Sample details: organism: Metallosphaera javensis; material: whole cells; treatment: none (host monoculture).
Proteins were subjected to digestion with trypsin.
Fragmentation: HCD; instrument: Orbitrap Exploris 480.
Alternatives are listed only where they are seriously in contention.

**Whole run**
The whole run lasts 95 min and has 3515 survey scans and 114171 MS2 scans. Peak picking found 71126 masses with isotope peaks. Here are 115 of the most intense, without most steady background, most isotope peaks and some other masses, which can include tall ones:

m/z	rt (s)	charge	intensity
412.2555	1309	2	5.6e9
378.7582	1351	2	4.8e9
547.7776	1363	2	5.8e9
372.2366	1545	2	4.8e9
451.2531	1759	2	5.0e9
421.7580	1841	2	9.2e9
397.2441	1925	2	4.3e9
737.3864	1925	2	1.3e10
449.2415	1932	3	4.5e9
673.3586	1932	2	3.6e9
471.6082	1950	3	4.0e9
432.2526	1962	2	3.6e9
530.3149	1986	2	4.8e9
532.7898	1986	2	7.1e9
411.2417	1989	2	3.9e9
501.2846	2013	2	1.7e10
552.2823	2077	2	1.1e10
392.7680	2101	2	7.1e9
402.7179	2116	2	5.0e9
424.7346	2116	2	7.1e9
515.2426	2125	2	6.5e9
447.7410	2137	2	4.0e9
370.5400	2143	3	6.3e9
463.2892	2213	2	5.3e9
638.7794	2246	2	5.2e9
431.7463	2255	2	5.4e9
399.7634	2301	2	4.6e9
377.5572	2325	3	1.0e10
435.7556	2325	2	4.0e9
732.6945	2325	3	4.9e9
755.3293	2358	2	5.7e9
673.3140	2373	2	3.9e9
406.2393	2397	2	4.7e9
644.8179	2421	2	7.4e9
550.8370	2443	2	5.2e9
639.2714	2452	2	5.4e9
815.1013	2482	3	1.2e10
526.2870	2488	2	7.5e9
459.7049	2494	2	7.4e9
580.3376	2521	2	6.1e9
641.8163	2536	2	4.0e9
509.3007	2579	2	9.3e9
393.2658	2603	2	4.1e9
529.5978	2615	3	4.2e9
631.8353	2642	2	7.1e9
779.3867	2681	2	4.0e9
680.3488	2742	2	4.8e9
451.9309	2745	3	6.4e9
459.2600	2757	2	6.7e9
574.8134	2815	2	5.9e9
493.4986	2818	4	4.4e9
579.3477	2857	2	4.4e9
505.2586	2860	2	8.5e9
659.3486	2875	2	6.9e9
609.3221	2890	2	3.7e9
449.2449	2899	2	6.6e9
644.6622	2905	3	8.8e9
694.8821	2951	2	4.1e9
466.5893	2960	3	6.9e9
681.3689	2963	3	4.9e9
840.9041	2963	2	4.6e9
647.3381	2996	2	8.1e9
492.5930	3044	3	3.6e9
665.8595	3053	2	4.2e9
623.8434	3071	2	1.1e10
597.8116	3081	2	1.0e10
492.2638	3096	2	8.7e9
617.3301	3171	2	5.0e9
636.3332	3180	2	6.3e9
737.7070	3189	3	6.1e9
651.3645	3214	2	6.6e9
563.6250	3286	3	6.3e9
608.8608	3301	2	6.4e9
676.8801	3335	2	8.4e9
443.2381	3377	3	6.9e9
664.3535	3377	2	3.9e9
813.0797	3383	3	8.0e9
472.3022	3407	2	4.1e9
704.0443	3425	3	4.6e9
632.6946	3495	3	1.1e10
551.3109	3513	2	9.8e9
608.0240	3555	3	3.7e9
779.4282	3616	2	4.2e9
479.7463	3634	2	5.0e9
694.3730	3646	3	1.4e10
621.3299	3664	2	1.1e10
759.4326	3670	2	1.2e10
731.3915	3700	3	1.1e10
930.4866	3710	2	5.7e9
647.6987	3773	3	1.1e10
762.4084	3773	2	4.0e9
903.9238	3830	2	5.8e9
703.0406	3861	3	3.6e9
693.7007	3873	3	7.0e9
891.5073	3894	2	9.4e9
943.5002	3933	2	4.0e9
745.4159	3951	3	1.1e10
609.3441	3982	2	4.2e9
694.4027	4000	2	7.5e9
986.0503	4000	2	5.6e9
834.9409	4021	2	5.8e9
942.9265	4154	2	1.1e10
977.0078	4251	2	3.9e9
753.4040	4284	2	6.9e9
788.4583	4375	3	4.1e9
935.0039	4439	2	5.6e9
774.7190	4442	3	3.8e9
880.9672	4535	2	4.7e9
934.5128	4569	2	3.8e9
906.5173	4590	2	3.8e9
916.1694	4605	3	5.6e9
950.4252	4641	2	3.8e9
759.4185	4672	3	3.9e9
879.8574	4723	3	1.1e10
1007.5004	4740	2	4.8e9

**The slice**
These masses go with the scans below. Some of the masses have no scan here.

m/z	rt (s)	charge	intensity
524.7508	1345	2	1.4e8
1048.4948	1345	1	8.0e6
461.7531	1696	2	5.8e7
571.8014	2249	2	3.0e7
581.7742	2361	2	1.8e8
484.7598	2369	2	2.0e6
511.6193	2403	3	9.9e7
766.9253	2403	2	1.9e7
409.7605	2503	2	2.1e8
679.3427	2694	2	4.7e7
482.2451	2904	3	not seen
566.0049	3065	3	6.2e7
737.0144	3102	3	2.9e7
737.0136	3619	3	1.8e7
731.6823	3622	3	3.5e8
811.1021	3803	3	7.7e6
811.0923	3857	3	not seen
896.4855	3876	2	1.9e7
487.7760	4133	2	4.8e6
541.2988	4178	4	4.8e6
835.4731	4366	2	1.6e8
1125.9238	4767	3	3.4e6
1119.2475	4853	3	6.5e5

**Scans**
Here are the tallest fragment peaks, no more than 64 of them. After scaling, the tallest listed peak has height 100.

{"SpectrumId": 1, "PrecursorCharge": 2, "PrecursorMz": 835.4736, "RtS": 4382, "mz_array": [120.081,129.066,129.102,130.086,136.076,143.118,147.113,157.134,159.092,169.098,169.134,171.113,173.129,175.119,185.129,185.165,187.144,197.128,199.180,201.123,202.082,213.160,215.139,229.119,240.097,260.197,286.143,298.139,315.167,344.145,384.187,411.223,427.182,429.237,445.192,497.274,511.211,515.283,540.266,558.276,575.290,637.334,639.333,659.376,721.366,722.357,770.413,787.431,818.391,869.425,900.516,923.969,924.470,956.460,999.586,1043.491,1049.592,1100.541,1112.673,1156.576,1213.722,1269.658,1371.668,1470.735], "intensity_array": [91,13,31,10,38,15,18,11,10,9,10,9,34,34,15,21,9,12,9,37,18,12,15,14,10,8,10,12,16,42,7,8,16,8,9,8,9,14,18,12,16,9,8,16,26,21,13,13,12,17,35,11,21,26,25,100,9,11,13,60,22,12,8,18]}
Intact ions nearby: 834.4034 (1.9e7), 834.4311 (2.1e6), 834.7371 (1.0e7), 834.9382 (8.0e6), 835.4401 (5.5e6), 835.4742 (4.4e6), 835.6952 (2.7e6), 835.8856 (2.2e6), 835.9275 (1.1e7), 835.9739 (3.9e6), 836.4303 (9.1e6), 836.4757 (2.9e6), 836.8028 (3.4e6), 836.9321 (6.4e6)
Assigned peaks: y1-H2O 129.102 | y1-NH3 130.086 | y1 147.113 | a2 201.123 | b2 229.119 | y2 260.197 | b3 344.145 | internal DDIT 445.192 | b5-H2O 540.266 | b5 558.276 | y6 659.376 | y7 787.431 | y8 900.516 | y9 999.586 | y10 1112.673 | y11 1213.722
Likeliest peptide: IDDITLVIQGDNLIK (confidence 99%)

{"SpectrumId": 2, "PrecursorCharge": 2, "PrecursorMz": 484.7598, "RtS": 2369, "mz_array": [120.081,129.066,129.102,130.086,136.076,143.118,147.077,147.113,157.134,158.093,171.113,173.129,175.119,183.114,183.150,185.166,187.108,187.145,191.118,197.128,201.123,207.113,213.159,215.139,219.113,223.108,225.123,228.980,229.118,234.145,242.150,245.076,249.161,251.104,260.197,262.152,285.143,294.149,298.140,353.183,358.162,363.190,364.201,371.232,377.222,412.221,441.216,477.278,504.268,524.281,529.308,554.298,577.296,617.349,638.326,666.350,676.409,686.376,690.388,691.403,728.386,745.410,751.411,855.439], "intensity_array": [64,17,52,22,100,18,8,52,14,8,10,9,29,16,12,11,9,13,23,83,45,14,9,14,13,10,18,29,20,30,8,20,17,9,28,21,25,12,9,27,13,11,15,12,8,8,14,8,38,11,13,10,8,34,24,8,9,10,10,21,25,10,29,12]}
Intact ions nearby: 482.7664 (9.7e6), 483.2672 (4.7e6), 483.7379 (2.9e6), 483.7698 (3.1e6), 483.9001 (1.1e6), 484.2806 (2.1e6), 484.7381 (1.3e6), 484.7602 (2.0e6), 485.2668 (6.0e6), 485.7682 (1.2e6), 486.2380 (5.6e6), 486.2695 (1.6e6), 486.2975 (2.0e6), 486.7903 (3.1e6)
Assigned peaks: immonium F 120.081 | y1-H2O 129.102 | y1-NH3 130.086 | y1 147.113 | a2 201.123 | b2 229.118 | y2 294.149 | b3-H2O 298.140 | y3 441.216 | y4 554.298 | y7 855.439
Likeliest peptide: LDSVIFM(ox)K (confidence 99%)

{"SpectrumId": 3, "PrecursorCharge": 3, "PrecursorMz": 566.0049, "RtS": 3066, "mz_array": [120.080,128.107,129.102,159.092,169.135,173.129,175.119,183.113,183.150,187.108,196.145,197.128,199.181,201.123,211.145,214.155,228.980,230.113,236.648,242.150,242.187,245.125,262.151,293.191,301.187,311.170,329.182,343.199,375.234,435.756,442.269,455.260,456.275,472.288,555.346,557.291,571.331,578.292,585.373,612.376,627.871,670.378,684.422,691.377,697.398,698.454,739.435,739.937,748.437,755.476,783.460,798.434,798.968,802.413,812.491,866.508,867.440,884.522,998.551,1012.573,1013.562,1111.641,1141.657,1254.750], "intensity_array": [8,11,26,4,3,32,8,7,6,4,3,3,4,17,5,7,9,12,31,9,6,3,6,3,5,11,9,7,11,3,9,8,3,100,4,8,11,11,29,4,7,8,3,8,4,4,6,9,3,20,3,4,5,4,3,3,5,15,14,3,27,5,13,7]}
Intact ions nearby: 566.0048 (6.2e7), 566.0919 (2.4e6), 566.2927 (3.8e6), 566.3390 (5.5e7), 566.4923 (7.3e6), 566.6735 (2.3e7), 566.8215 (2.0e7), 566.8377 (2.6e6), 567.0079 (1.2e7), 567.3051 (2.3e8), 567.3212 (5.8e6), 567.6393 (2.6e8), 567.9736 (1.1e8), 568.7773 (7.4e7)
Assigned peaks: a2 173.129 | y1 175.119 | b2-H2O 183.113 | internal LP-CO 183.150 | b2 201.123 | internal LP 211.145 | internal QI-CO 214.155 | internal TQ 230.113 | y4++ 236.648 | internal QI 242.150 | internal LK 242.187 | y2-NH3 245.125 | y2 262.151 | y5++ 293.191 | a3 301.187 | b3-H2O 311.170 | b3 329.182 | internal TQI 343.199 | y3 375.234 | b4 442.269 | y4-NH3 455.260 | y4 472.288 | b5 555.346 | y10++ 571.331 | y5 585.373 | y11++ 627.871 | y12++ 684.422 | y6 698.454 | y13-H2O++ 739.435 | y13-NH3++ 739.937 | y13++ 748.437 | y7 755.476 | y14++ 798.968 | b7 812.491 | y8-H2O 866.508 | y8 884.522 | b9 998.551 | y9 1013.562 | b10 1111.641 | y10 1141.657 | y11 1254.750
Likeliest peptide: VTQILKEEGILPLSR (confidence 99%)

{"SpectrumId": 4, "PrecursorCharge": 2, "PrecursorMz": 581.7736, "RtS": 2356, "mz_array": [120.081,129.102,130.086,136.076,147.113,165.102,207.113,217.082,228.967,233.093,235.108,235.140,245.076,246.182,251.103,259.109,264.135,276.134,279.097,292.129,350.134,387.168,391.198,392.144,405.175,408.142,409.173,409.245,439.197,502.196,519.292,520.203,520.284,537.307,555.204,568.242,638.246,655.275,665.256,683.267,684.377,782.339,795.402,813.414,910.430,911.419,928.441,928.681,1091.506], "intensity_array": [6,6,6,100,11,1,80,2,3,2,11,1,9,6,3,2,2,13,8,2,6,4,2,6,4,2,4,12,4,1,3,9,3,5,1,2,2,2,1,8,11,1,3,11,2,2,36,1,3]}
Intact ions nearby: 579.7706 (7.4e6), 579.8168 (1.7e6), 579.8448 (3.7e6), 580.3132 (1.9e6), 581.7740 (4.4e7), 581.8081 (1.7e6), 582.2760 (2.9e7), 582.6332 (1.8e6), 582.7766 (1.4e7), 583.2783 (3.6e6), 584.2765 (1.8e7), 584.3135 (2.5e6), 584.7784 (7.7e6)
Assigned peaks: immonium F 120.081 | y1-H2O 129.102 | y1-NH3 130.086 | immonium Y 136.076 | y1 147.113 | a2 207.113 | internal DE-CO 217.082 | b2 235.108 | internal DE 245.076 | y2 246.182 | internal YD-CO 251.103 | internal QY-CO 264.135 | internal FQ 276.134 | internal YD 279.097 | internal QY 292.129 | b3 350.134 | internal EFQ-H2O 387.168 | internal QYV 391.198 | internal DEF 392.144 | internal EFQ 405.175 | internal YDE 408.142 | y3 409.245 | internal FQY 439.197 | y4-H2O 519.292 | internal DEFQ 520.203 | y4 537.307 | internal EFQY 568.242 | y5 684.377 | y6-H2O 795.402 | y6 813.414 | y7-H2O 910.430 | y7-NH3 911.419 | y7 928.441 | y8 1091.506
Likeliest peptide: AYDEFQYVK (confidence 99%)

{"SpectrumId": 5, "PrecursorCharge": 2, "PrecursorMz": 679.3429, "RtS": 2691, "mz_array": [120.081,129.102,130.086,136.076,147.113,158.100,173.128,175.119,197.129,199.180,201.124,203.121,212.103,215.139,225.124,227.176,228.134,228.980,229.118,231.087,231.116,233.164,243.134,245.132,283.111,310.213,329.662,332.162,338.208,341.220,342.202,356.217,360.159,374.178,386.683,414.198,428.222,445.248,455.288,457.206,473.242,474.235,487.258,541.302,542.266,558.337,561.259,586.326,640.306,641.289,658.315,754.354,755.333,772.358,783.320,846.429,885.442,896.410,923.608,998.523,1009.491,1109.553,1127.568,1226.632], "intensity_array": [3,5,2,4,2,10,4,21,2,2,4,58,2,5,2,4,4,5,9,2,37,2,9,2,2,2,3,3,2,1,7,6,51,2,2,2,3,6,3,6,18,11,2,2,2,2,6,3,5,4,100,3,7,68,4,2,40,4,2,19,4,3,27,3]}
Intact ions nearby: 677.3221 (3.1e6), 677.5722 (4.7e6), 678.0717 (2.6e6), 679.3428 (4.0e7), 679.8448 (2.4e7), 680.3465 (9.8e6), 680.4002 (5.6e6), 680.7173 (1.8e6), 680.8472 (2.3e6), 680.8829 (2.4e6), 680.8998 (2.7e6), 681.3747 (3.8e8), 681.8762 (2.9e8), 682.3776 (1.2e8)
Assigned peaks: no ion series assigned
Likeliest peptide: unknown

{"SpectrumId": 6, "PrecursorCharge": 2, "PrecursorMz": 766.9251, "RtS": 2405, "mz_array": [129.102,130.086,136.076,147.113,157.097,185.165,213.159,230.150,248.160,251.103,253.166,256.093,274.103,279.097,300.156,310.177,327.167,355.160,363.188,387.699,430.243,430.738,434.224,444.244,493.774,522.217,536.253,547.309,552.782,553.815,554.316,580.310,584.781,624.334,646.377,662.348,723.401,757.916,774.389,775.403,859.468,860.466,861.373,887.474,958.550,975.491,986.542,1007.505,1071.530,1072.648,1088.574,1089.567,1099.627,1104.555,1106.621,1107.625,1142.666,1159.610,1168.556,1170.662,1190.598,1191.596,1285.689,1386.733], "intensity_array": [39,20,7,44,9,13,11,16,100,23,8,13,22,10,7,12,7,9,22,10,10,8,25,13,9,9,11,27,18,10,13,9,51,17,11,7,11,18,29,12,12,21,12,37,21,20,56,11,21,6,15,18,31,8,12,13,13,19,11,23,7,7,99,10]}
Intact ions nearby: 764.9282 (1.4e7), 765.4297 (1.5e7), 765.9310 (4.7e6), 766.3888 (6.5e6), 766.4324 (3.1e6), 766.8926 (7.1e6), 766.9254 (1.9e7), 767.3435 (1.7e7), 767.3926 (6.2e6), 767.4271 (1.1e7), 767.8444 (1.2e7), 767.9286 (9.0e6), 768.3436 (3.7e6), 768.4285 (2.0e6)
Assigned peaks: y1-H2O 129.102 | y1-NH3 130.086 | y1 147.113 | internal IV-CO 185.165 | internal IV 213.159 | y2-H2O 230.150 | y2 248.160 | b2-NH3 253.166 | internal LAD 300.156 | y3 363.188 | b6++ 387.699 | y4 434.224 | b7++ 444.244 | b8++ 493.774 | y5 547.309 | y6 646.377 | precursor-H2O++ 757.916 | b6 774.389 | b7 887.474 | a8 958.550 | b8 986.542 | b9 1099.627 | a10 1142.666 | b10 1170.662 | b11 1285.689 | b12 1386.733
Likeliest peptide: LREFNNIVLADTK (confidence 99%)

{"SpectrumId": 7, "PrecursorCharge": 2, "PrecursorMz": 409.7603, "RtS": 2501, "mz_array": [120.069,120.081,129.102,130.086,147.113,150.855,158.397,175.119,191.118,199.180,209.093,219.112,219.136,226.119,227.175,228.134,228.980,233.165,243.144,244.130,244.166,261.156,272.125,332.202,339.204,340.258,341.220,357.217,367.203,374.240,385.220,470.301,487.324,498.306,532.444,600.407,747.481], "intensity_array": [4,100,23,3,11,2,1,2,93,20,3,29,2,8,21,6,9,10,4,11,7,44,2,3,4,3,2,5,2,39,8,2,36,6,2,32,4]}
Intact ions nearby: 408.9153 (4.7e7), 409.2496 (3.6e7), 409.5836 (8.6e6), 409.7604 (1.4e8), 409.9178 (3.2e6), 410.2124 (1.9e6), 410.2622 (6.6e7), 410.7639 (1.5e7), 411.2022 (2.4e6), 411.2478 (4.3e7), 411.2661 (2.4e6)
Assigned peaks: immonium F 120.081 | y1-H2O 129.102 | y1-NH3 130.086 | y1 147.113 | a2 191.118 | internal IL-CO 199.180 | b2 219.112 | internal IL 227.175 | internal GAV 228.134 | y5++ 244.166 | b3 332.202 | internal LGAV 341.220 | y4-NH3 357.217 | y4 374.240 | y5-NH3 470.301 | y5 487.324 | y6 600.407 | y7 747.481
Likeliest peptide: AFILGAVK (confidence 99%)

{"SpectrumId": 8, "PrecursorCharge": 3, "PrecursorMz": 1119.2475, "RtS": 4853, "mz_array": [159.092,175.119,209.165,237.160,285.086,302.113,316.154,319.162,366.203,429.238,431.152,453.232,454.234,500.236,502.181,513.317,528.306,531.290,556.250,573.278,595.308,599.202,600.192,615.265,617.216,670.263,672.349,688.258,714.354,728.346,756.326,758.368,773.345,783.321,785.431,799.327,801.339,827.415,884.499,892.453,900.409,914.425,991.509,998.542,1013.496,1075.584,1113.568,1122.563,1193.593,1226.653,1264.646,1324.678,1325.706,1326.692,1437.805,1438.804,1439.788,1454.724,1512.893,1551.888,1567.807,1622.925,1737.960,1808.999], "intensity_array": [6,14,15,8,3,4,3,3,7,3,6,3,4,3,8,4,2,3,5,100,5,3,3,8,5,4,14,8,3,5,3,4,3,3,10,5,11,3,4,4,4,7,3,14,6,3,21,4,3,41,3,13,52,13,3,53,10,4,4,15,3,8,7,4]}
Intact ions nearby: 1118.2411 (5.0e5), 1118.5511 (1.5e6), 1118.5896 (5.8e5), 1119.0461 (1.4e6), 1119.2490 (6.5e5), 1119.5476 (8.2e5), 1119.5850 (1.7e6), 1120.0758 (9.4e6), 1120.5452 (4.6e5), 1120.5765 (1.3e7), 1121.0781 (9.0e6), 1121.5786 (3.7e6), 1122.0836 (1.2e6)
Assigned peaks: immonium W 159.092 | y1 175.119 | b3 316.154 | b4 429.238 | b5 528.306 | y5 531.290 | y7-NH3 728.346 | y8 892.453 | y9 991.509 | precursor-NH3+++ 1113.568 | y10 1122.563 | y11 1193.593 | y12 1264.646
Likeliest peptide: SEVLVWPVQLLDVSPVSDGAAAMVFVDGDIAR (confidence 90%)
Probable second peptide in the scan: WDEADAILVLDNVLVPWDR [z=2] - b2 302.113 | y4 573.278 | y5 672.349 | b6 688.258 | y6 785.431 | b7 801.339 | y7 884.499 | b8 914.425 | y8 998.542 | b9 1013.496 | y10 1226.653 | y12 1438.804 | b13 1454.724 | y13 1551.888 | b14 1567.807 | y14 1622.925 | y15 1737.960 | y16 1808.999

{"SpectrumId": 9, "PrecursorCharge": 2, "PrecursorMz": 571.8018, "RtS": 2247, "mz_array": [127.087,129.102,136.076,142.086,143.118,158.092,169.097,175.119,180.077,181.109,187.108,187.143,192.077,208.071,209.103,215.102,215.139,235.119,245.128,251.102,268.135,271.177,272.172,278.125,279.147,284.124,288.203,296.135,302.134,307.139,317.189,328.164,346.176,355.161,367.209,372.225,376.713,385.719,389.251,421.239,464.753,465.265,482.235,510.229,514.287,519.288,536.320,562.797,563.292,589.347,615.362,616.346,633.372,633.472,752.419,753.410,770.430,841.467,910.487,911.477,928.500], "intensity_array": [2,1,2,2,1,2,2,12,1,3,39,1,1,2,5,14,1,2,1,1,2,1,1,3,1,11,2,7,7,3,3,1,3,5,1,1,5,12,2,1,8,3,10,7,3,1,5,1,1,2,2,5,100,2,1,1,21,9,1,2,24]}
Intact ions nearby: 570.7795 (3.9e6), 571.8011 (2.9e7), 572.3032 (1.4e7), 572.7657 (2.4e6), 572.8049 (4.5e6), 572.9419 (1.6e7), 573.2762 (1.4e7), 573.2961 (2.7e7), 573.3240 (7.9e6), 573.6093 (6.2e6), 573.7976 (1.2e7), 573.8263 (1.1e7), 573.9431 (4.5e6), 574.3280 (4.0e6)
Assigned peaks: y1-NH3 158.092 | y1 175.119 | internal AH-CO 181.109 | a2 187.108 | internal TI-CO 187.143 | internal AH 209.103 | b2 215.102 | internal TI 215.139 | internal HP 235.119 | internal PF 245.128 | y2-NH3 271.177 | internal SAH-H2O 278.125 | b3-H2O 284.124 | y2 288.203 | internal SAH 296.135 | b3 302.134 | y5++ 317.189 | internal PFT-H2O 328.164 | internal PFT 346.176 | b4-H2O 355.161 | y3-NH3 372.225 | y6-H2O++ 376.713 | y6++ 385.719 | y3 389.251 | y7++ 421.239 | y8++ 464.753 | a5 482.235 | b5 510.229 | y9++ 514.287 | y4-NH3 519.288 | y4 536.320 | precursor-H2O++ 562.797 | precursor-NH3++ 563.292 | y5-H2O 615.362 | y5-NH3 616.346 | y5 633.372 | y6-H2O 752.419 | y6-NH3 753.410 | y6 770.430 | y7 841.467 | y8-H2O 910.487 | y8-NH3 911.477 | y8 928.500
Likeliest peptide: DVSAHPFTIR (confidence 99%)

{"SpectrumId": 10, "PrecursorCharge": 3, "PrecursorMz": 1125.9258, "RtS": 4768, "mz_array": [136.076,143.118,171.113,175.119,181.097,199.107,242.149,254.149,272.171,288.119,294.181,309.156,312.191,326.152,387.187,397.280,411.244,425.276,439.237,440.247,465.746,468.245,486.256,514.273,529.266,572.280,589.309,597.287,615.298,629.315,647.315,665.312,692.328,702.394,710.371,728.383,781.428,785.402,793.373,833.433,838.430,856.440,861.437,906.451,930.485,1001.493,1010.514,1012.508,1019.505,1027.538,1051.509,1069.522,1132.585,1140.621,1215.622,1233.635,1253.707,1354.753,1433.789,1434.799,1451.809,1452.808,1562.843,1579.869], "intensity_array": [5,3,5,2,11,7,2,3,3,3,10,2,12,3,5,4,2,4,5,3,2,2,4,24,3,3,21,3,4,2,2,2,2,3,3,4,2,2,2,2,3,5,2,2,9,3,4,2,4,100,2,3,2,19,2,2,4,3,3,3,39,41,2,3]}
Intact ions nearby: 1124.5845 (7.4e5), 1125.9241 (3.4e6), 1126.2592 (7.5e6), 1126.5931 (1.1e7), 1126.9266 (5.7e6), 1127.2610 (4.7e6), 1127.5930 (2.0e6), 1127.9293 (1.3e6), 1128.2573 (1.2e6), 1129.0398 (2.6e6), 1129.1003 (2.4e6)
Assigned peaks: immonium Y 136.076 | internal LG-CO 143.118 | internal LG 171.113 | y1 175.119 | internal PT-H2O 181.097 | internal PT 199.107 | internal LQ 242.149 | b3-H2O 254.149 | internal TEG 288.119 | internal PTI-H2O 294.181 | internal PTI 312.191 | internal PPM 326.152 | b4 387.187 | internal PTII 425.276 | internal IPPM 439.237 | internal LQPT 440.247 | y8++ 465.746 | b5-H2O 468.245 | b5 486.256 | y9++ 514.273 | y5-NH3 572.280 | y5 589.309 | b6-H2O 597.287 | b6 615.298 | y6 702.394 | b7-H2O 710.371 | b7 728.383 | y14-H2O++ 781.428 | b8 785.402 | y7 833.433 | b9-H2O 838.430 | b9 856.440 | y8 930.485 | b10-H2O 1001.493 | y9-NH3 1010.514 | b10 1019.505 | y9 1027.538 | b11 1132.585 | y10 1140.621 | b12-H2O 1215.622 | b12 1233.635 | y11 1253.707 | y12 1354.753 | y13-H2O 1433.789 | y13-H2O iso1 1434.799 | y13 1451.809 | y13 iso1 1452.808 | y14-NH3 1562.843 | y14 1579.869
Likeliest peptide: GTLDVELGAYLTYTEGLQPTIIPPMIPGPYR (confidence 99%)

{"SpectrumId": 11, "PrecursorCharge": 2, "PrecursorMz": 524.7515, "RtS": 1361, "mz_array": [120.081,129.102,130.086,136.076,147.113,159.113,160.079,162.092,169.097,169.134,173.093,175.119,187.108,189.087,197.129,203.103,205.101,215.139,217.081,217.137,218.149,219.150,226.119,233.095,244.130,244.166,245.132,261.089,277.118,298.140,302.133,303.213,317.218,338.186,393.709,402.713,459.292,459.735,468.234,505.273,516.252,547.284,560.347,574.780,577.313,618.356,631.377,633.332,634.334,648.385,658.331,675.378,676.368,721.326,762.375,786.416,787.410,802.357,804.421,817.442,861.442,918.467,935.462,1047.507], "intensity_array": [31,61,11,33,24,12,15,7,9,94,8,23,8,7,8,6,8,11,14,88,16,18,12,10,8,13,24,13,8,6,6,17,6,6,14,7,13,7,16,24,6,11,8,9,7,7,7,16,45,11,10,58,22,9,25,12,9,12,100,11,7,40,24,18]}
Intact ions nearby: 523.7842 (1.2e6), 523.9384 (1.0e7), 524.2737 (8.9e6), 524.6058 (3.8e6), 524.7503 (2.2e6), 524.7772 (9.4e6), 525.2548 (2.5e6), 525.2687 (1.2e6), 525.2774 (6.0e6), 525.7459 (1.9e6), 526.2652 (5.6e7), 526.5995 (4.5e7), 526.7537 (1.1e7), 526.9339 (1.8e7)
Assigned peaks: immonium F 120.081 | y1-H2O 129.102 | y1-NH3 130.086 | y1 147.113 | a2 219.150 | y2 244.166 | y7 802.357
Likeliest peptide: VFNEGEEPK (confidence 90%)

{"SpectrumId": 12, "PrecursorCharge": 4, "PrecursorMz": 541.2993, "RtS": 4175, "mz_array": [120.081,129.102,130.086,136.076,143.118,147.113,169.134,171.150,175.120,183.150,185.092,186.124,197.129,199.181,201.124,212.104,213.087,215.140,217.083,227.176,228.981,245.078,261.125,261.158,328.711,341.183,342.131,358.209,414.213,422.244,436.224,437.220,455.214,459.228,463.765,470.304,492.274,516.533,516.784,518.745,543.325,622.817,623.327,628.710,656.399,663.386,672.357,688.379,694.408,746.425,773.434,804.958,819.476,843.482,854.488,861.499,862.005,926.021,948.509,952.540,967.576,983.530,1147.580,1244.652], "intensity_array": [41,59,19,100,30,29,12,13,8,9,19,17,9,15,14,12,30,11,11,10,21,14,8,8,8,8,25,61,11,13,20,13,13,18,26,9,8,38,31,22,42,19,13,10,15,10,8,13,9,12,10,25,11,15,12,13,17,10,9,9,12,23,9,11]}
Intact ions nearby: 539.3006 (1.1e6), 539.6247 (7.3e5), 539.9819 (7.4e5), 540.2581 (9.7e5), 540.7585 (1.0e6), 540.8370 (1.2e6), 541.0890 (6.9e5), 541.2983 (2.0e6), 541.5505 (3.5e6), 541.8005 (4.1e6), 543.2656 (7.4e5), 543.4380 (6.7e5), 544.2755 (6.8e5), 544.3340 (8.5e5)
Assigned peaks: y1-H2O 129.102 | y1-NH3 130.086 | immonium Y 136.076 | y1 147.113 | a2 169.134 | b2 197.129 | y2 261.158 | y6++ 328.711 | y3-NH3 341.183 | internal PDE 342.131 | y3 358.209 | internal PDEI 455.214 | y16++++ 492.274 | y17++++ 516.533 | y17++++ iso1 516.784 | y5 543.325 | y6 656.399 | b11++ 672.357 | y17+++ 688.379 | y13++ 804.958 | y7 819.476 | y14++ 861.499 | y14++ iso1 862.005 | y15++ 926.021 | y8 948.509 | y16++ 983.530
Likeliest peptide: VPDEIIEK(me)LYEYLGKPNK (confidence 40%); or VPDE(me)IIEKLYEYLGKPNK (confidence 20%); or VPDEIIE(me)KLYEYLGKPNK (confidence 15%); or VPD(me)EIIEKLYEYLGKPNK (confidence 10%)
Positional isomers that this scan does not fully resolve.

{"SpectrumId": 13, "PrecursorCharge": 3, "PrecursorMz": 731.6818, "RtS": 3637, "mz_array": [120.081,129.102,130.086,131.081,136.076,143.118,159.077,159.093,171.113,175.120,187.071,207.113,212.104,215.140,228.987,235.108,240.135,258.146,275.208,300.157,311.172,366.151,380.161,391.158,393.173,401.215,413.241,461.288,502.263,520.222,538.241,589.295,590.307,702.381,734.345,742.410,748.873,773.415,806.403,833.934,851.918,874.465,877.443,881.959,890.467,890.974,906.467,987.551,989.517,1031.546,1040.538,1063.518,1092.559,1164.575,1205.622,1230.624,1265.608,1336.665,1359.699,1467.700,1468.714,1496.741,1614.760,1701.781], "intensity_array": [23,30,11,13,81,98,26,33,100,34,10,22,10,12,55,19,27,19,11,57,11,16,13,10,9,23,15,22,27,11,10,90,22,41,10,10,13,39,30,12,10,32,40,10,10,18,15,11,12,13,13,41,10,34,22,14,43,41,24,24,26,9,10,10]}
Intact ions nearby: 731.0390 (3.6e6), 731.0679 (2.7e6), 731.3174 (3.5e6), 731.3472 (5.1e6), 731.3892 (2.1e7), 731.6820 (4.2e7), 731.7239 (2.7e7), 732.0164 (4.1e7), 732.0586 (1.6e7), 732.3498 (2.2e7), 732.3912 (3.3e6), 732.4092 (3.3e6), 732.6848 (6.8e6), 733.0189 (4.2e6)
Assigned peaks: no ion series assigned
Likeliest peptide: unassigned

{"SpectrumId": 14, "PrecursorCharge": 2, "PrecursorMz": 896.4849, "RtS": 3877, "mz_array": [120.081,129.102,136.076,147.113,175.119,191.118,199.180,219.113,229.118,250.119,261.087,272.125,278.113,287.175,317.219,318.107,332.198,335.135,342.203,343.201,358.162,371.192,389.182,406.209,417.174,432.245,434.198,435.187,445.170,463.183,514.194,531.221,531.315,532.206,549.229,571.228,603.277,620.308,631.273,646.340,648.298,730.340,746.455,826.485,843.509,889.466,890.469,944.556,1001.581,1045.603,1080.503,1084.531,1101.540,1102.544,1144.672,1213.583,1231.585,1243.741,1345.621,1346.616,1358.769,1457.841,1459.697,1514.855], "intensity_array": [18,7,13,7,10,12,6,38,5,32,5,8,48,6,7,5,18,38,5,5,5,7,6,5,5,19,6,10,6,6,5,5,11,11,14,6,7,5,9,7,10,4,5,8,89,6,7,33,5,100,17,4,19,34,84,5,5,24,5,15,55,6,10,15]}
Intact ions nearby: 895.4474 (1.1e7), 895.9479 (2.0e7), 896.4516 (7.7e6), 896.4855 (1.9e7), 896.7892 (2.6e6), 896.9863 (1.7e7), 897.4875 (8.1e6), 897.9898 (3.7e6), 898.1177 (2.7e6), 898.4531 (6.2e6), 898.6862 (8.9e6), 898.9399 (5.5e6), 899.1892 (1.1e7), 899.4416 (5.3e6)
Assigned peaks: immonium Y 136.076 | y1 175.119 | a2 250.119 | b2-NH3 261.087 | internal GVD 272.125 | b2 278.113 | b3-NH3 318.107 | b3 335.135 | internal GVDV 371.192 | b4-NH3 417.174 | internal YGVD 435.187 | b5-H2O 531.221 | b5-NH3 532.206 | b5 549.229 | a6 620.308 | b6-NH3 631.273 | b6 648.298 | b7-NH3 730.340 | y6 746.455 | y7-NH3 826.485 | y7 843.509 | y8 944.556 | y9 1045.603 | y10 1144.672 | y11 1243.741 | y12 1358.769 | y13 1457.841 | y14 1514.855
Likeliest peptide: NYGVDVVTTPPIVVYR (confidence 99%)

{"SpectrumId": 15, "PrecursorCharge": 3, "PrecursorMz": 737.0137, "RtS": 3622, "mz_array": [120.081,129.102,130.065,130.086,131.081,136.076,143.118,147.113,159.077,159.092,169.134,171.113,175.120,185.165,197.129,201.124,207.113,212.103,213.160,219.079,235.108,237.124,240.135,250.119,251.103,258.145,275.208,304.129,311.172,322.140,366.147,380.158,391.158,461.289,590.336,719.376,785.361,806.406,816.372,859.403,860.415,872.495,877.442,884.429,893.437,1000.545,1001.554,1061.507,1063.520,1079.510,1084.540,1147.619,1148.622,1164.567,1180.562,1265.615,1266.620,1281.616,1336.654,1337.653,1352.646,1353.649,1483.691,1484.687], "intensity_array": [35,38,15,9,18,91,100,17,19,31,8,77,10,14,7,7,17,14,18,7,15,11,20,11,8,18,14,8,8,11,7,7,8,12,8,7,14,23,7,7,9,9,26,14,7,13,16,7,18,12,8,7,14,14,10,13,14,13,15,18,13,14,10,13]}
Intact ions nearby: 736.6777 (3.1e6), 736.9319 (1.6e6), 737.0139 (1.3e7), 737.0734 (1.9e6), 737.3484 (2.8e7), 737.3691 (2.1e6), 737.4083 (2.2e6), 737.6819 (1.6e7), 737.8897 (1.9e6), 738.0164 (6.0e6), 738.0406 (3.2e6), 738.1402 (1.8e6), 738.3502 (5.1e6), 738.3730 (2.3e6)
Assigned peaks: no ion series assigned
Likeliest peptide: unidentified

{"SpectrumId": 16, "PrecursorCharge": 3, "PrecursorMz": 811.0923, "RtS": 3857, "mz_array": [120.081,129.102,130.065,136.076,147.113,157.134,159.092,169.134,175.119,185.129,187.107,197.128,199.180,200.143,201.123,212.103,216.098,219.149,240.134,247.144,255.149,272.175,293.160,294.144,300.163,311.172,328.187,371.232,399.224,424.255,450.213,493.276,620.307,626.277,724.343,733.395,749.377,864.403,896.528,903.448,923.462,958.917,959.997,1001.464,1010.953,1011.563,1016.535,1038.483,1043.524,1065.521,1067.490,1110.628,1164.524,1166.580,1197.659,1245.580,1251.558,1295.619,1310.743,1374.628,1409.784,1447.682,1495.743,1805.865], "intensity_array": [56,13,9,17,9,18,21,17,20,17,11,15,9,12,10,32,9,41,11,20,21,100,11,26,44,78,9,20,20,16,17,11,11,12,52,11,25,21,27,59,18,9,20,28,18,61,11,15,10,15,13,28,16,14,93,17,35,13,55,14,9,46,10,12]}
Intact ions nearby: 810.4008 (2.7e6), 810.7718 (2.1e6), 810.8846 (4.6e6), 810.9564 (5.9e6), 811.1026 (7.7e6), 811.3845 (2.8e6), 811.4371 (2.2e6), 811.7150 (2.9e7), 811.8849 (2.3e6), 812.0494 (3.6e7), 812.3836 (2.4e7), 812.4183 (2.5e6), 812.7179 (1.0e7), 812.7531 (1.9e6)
Assigned peaks: immonium F 120.081 | a2 157.134 | y1 175.119 | b2 185.129 | b4 399.224 | y17++ 903.448 | y8 923.462 | y18++ 959.997 | y19++ 1016.535 | y9 1038.483 | y10 1166.580 | y11 1295.619 | y13 1495.743
Likeliest peptide: LADVILPAAASLEKDGTFVNTER as its M+1 isotope (confidence 90%)

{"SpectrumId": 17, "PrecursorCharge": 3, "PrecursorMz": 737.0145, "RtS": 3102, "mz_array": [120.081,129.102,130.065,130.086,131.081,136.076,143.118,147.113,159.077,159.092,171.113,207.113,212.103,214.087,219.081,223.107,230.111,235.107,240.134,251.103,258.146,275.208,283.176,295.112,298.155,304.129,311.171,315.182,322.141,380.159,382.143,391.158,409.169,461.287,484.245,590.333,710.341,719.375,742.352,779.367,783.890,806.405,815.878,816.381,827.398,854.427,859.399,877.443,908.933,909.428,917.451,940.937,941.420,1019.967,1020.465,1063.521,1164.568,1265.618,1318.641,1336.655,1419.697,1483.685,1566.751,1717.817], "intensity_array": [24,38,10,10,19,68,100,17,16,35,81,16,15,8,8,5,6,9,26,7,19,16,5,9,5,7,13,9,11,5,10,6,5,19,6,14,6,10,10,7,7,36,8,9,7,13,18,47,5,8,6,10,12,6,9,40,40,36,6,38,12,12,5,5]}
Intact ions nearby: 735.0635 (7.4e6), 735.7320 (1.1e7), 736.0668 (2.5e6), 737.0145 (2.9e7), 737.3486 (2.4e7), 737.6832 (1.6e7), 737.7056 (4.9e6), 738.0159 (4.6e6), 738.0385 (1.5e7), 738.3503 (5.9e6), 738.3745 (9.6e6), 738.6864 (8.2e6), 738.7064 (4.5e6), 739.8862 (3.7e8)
Assigned peaks: no ion series assigned
Likeliest peptide: unassigned

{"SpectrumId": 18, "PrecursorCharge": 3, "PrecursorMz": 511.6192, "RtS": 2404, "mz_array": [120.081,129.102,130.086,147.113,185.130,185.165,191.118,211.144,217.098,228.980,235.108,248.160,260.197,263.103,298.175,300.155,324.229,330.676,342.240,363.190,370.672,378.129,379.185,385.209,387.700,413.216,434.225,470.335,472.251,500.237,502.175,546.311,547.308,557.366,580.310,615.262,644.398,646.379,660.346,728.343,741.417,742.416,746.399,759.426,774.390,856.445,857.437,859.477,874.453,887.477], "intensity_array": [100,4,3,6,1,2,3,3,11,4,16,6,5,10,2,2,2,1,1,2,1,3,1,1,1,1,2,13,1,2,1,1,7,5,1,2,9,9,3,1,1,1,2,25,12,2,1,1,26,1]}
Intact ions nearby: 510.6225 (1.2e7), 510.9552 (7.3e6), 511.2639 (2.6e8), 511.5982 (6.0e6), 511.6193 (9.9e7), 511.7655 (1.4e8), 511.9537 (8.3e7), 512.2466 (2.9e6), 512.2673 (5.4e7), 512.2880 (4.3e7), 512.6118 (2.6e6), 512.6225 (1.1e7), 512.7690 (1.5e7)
The same neutral mass as scan 6, at another charge and at about the same time. The peaks in common include scan 6's b6++, b7, y1, y2, y3, y4, y5 and y6.
Assigned peaks: immonium F 120.081 | y1-H2O 129.102 | y1-NH3 130.086 | y1 147.113 | internal LA 185.130 | b3-H2O++ 191.118 | y2 248.160 | internal LAD 300.155 | b5++ 330.676 | y3 363.190 | b6-NH3++ 379.185 | b6++ 387.700 | y4 434.225 | b4 546.311 | y5 547.308 | y6 646.379 | b5 660.346 | a6 746.399 | b6 774.390 | a7 859.477 | b7 887.477
Likeliest peptide: LREFNNIVLADTK (confidence 99%)
Probable second peptide in the scan: FDDSSPLLK [z=2] - y2 260.197 | b2 263.103 | b3 378.129 | y4 470.335 | y5 557.366 | y6 644.398 | y7 759.426 | y8 874.453

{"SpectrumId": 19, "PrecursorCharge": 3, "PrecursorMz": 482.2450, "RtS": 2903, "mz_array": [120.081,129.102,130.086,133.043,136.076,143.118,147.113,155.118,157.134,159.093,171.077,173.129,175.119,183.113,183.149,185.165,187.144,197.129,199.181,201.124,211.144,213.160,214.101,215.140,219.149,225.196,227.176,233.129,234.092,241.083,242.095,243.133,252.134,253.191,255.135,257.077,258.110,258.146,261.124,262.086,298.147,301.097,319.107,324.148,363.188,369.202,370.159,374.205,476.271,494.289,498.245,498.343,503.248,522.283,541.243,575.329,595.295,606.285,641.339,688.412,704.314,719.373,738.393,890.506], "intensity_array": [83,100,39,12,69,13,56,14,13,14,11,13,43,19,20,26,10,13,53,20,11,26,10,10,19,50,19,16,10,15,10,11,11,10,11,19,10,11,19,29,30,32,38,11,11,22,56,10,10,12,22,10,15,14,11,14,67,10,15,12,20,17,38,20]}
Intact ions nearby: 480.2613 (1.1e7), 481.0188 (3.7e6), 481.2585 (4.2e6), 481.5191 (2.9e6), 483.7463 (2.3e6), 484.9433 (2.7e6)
Assigned peaks: immonium F 120.081 | immonium Y 136.076 | y1 175.119 | a2 233.129 | b2 261.124 | y5++ 298.147 | y3 369.202 | b3 374.205 | y4 498.245 | b4 503.248 | y5 595.295
Likeliest peptide: PYLEFSLPEGHR (confidence 99%)

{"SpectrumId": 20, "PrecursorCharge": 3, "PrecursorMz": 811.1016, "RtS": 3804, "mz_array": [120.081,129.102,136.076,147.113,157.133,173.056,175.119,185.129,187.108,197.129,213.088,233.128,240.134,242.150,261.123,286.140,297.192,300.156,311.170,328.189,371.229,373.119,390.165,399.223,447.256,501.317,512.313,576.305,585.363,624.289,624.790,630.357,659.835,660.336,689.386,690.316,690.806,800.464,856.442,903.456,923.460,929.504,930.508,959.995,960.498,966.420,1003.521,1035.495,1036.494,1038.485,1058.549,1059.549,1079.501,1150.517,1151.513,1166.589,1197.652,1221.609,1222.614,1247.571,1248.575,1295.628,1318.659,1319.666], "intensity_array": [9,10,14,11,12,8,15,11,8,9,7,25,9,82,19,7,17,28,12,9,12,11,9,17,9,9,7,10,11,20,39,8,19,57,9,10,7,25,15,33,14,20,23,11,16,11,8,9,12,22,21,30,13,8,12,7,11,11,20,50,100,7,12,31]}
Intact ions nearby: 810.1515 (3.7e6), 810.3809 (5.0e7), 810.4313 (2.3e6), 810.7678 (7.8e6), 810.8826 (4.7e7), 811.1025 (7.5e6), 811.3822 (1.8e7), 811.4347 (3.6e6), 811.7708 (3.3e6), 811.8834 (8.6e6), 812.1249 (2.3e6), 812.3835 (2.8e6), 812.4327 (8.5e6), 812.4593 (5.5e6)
Assigned peaks: immonium F 120.081 | a2 157.133 | y1 175.119 | b2 185.129 | b3 300.156 | a4 371.229 | b4 399.223 | b5 512.313 | y17++ 903.456 | y8 923.460 | y18++ 959.995 | y18++ iso1 960.498 | y9 1038.485 | y10 1166.589 | y11 1295.628
Likeliest peptide: LADVILPAAASLEKDGTFVNTER as its M+1 isotope (confidence 90%)

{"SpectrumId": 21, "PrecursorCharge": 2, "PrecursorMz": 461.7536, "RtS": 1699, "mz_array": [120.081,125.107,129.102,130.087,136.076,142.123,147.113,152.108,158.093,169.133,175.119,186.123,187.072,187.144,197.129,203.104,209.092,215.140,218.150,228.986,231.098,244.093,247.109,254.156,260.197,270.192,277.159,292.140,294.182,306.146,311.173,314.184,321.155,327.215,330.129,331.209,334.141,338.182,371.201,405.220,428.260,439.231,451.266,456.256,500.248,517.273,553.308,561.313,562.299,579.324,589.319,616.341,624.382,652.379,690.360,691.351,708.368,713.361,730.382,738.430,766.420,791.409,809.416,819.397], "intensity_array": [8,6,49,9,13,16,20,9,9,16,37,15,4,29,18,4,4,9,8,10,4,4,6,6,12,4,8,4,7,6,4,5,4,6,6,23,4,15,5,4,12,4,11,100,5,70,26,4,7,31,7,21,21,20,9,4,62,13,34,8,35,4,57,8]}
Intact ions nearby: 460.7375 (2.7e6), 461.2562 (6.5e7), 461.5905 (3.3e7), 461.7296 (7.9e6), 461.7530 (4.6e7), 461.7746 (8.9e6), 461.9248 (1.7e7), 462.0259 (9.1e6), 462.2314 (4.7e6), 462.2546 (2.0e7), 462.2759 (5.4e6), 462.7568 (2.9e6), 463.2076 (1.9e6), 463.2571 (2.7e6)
Assigned peaks: immonium Y 136.076 | y1-NH3 158.093 | y1 175.119 | a2 187.144 | b2-H2O 197.129 | b2 215.140 | y2-NH3 321.155 | y2 338.182 | y3 451.266 | y4-H2O 561.313 | y4-NH3 562.299 | y4 579.324 | y5-H2O 690.360 | y5 708.368 | b6-H2O 730.382 | y6-H2O 791.409 | y6 809.416
Likeliest peptide: LTEQLYR (confidence 99%)
Probable second peptide in the scan: RLGEPVNVGEGVR [z=3] - b2 270.192 | b3 327.215 | y3 331.209 | b4 456.256 | y5 517.273 | b5 553.308 | y6 616.341 | b6 652.379 | b7 766.420

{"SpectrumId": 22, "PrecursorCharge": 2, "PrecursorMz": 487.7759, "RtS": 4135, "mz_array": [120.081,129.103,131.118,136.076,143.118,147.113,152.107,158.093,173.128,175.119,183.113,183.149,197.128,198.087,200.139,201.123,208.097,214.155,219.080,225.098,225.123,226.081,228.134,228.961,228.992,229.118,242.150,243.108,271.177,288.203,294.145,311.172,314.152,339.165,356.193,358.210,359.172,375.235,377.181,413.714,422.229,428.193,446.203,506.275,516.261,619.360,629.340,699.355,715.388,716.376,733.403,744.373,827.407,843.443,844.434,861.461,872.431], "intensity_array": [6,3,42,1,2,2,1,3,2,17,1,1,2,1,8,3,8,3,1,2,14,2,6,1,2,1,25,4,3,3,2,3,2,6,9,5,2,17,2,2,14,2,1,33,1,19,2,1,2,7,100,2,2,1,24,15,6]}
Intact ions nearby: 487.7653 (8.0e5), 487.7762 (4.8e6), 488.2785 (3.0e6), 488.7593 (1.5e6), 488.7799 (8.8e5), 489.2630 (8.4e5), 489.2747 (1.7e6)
Assigned peaks: y1-NH3 158.093 | internal SI-CO 173.128 | y1 175.119 | internal SI-H2O 183.113 | internal NI-CO 200.139 | internal SI 201.123 | a2 214.155 | internal MS 219.080 | b2-NH3 225.123 | internal NI 228.134 | b2 242.150 | internal QN 243.108 | y2-NH3 271.177 | y2 288.203 | b3-NH3 339.165 | b3 356.193 | y3-NH3 358.210 | y3 375.235 | y7-H2O++ 422.229 | y4 506.275 | y5 619.360 | y6-H2O 715.388 | y6-NH3 716.376 | y6 733.403 | y7-H2O 843.443 | y7-NH3 844.434 | y7 861.461
Likeliest peptide: LQNIMSIR (confidence 99%)

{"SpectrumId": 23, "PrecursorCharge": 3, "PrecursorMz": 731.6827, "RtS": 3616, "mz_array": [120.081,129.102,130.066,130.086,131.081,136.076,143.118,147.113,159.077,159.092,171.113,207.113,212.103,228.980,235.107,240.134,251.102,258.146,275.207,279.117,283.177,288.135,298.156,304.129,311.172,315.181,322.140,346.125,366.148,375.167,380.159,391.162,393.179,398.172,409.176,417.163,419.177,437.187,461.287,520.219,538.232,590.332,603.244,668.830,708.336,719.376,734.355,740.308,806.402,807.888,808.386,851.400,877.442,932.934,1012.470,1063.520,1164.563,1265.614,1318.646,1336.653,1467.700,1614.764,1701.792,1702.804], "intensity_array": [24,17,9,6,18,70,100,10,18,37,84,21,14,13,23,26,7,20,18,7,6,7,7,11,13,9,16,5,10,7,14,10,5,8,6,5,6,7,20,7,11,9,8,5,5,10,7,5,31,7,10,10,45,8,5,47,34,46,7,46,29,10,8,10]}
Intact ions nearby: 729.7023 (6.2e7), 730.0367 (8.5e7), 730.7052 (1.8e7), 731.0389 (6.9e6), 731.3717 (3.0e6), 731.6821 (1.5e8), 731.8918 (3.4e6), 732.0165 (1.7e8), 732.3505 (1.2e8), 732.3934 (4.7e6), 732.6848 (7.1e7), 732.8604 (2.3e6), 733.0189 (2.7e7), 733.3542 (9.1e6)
Assigned peaks: no ion series assigned
Likeliest peptide: no peptide assigned

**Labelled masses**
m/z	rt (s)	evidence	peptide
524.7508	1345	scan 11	VFNEGEEPK
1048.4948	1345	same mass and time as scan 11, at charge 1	VFNEGEEPK
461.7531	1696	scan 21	LTEQLYR
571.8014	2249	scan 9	DVSAHPFTIR
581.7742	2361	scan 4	AYDEFQYVK
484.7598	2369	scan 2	LDSVIFM(ox)K
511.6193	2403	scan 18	LREFNNIVLADTK
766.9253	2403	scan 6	LREFNNIVLADTK
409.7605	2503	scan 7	AFILGAVK
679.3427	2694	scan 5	unassigned
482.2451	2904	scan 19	PYLEFSLPEGHR
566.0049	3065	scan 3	VTQILKEEGILPLSR
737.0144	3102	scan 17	unassigned
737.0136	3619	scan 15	unassigned
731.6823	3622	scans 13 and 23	unassigned
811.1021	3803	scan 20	LADVILPAAASLEKDGTFVNTER as its M+1 isotope
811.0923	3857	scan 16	LADVILPAAASLEKDGTFVNTER as its M+1 isotope
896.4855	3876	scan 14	NYGVDVVTTPPIVVYR
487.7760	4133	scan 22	LQNIMSIR
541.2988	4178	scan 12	VPDEIIEK(me)LYEYLGKPNK (site uncertain)
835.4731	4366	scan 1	IDDITLVIQGDNLIK
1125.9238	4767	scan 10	GTLDVELGAYLTYTEGLQPTIIPPMIPGPYR
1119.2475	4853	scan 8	SEVLVWPVQLLDVSPVSDGAAAMVFVDGDIAR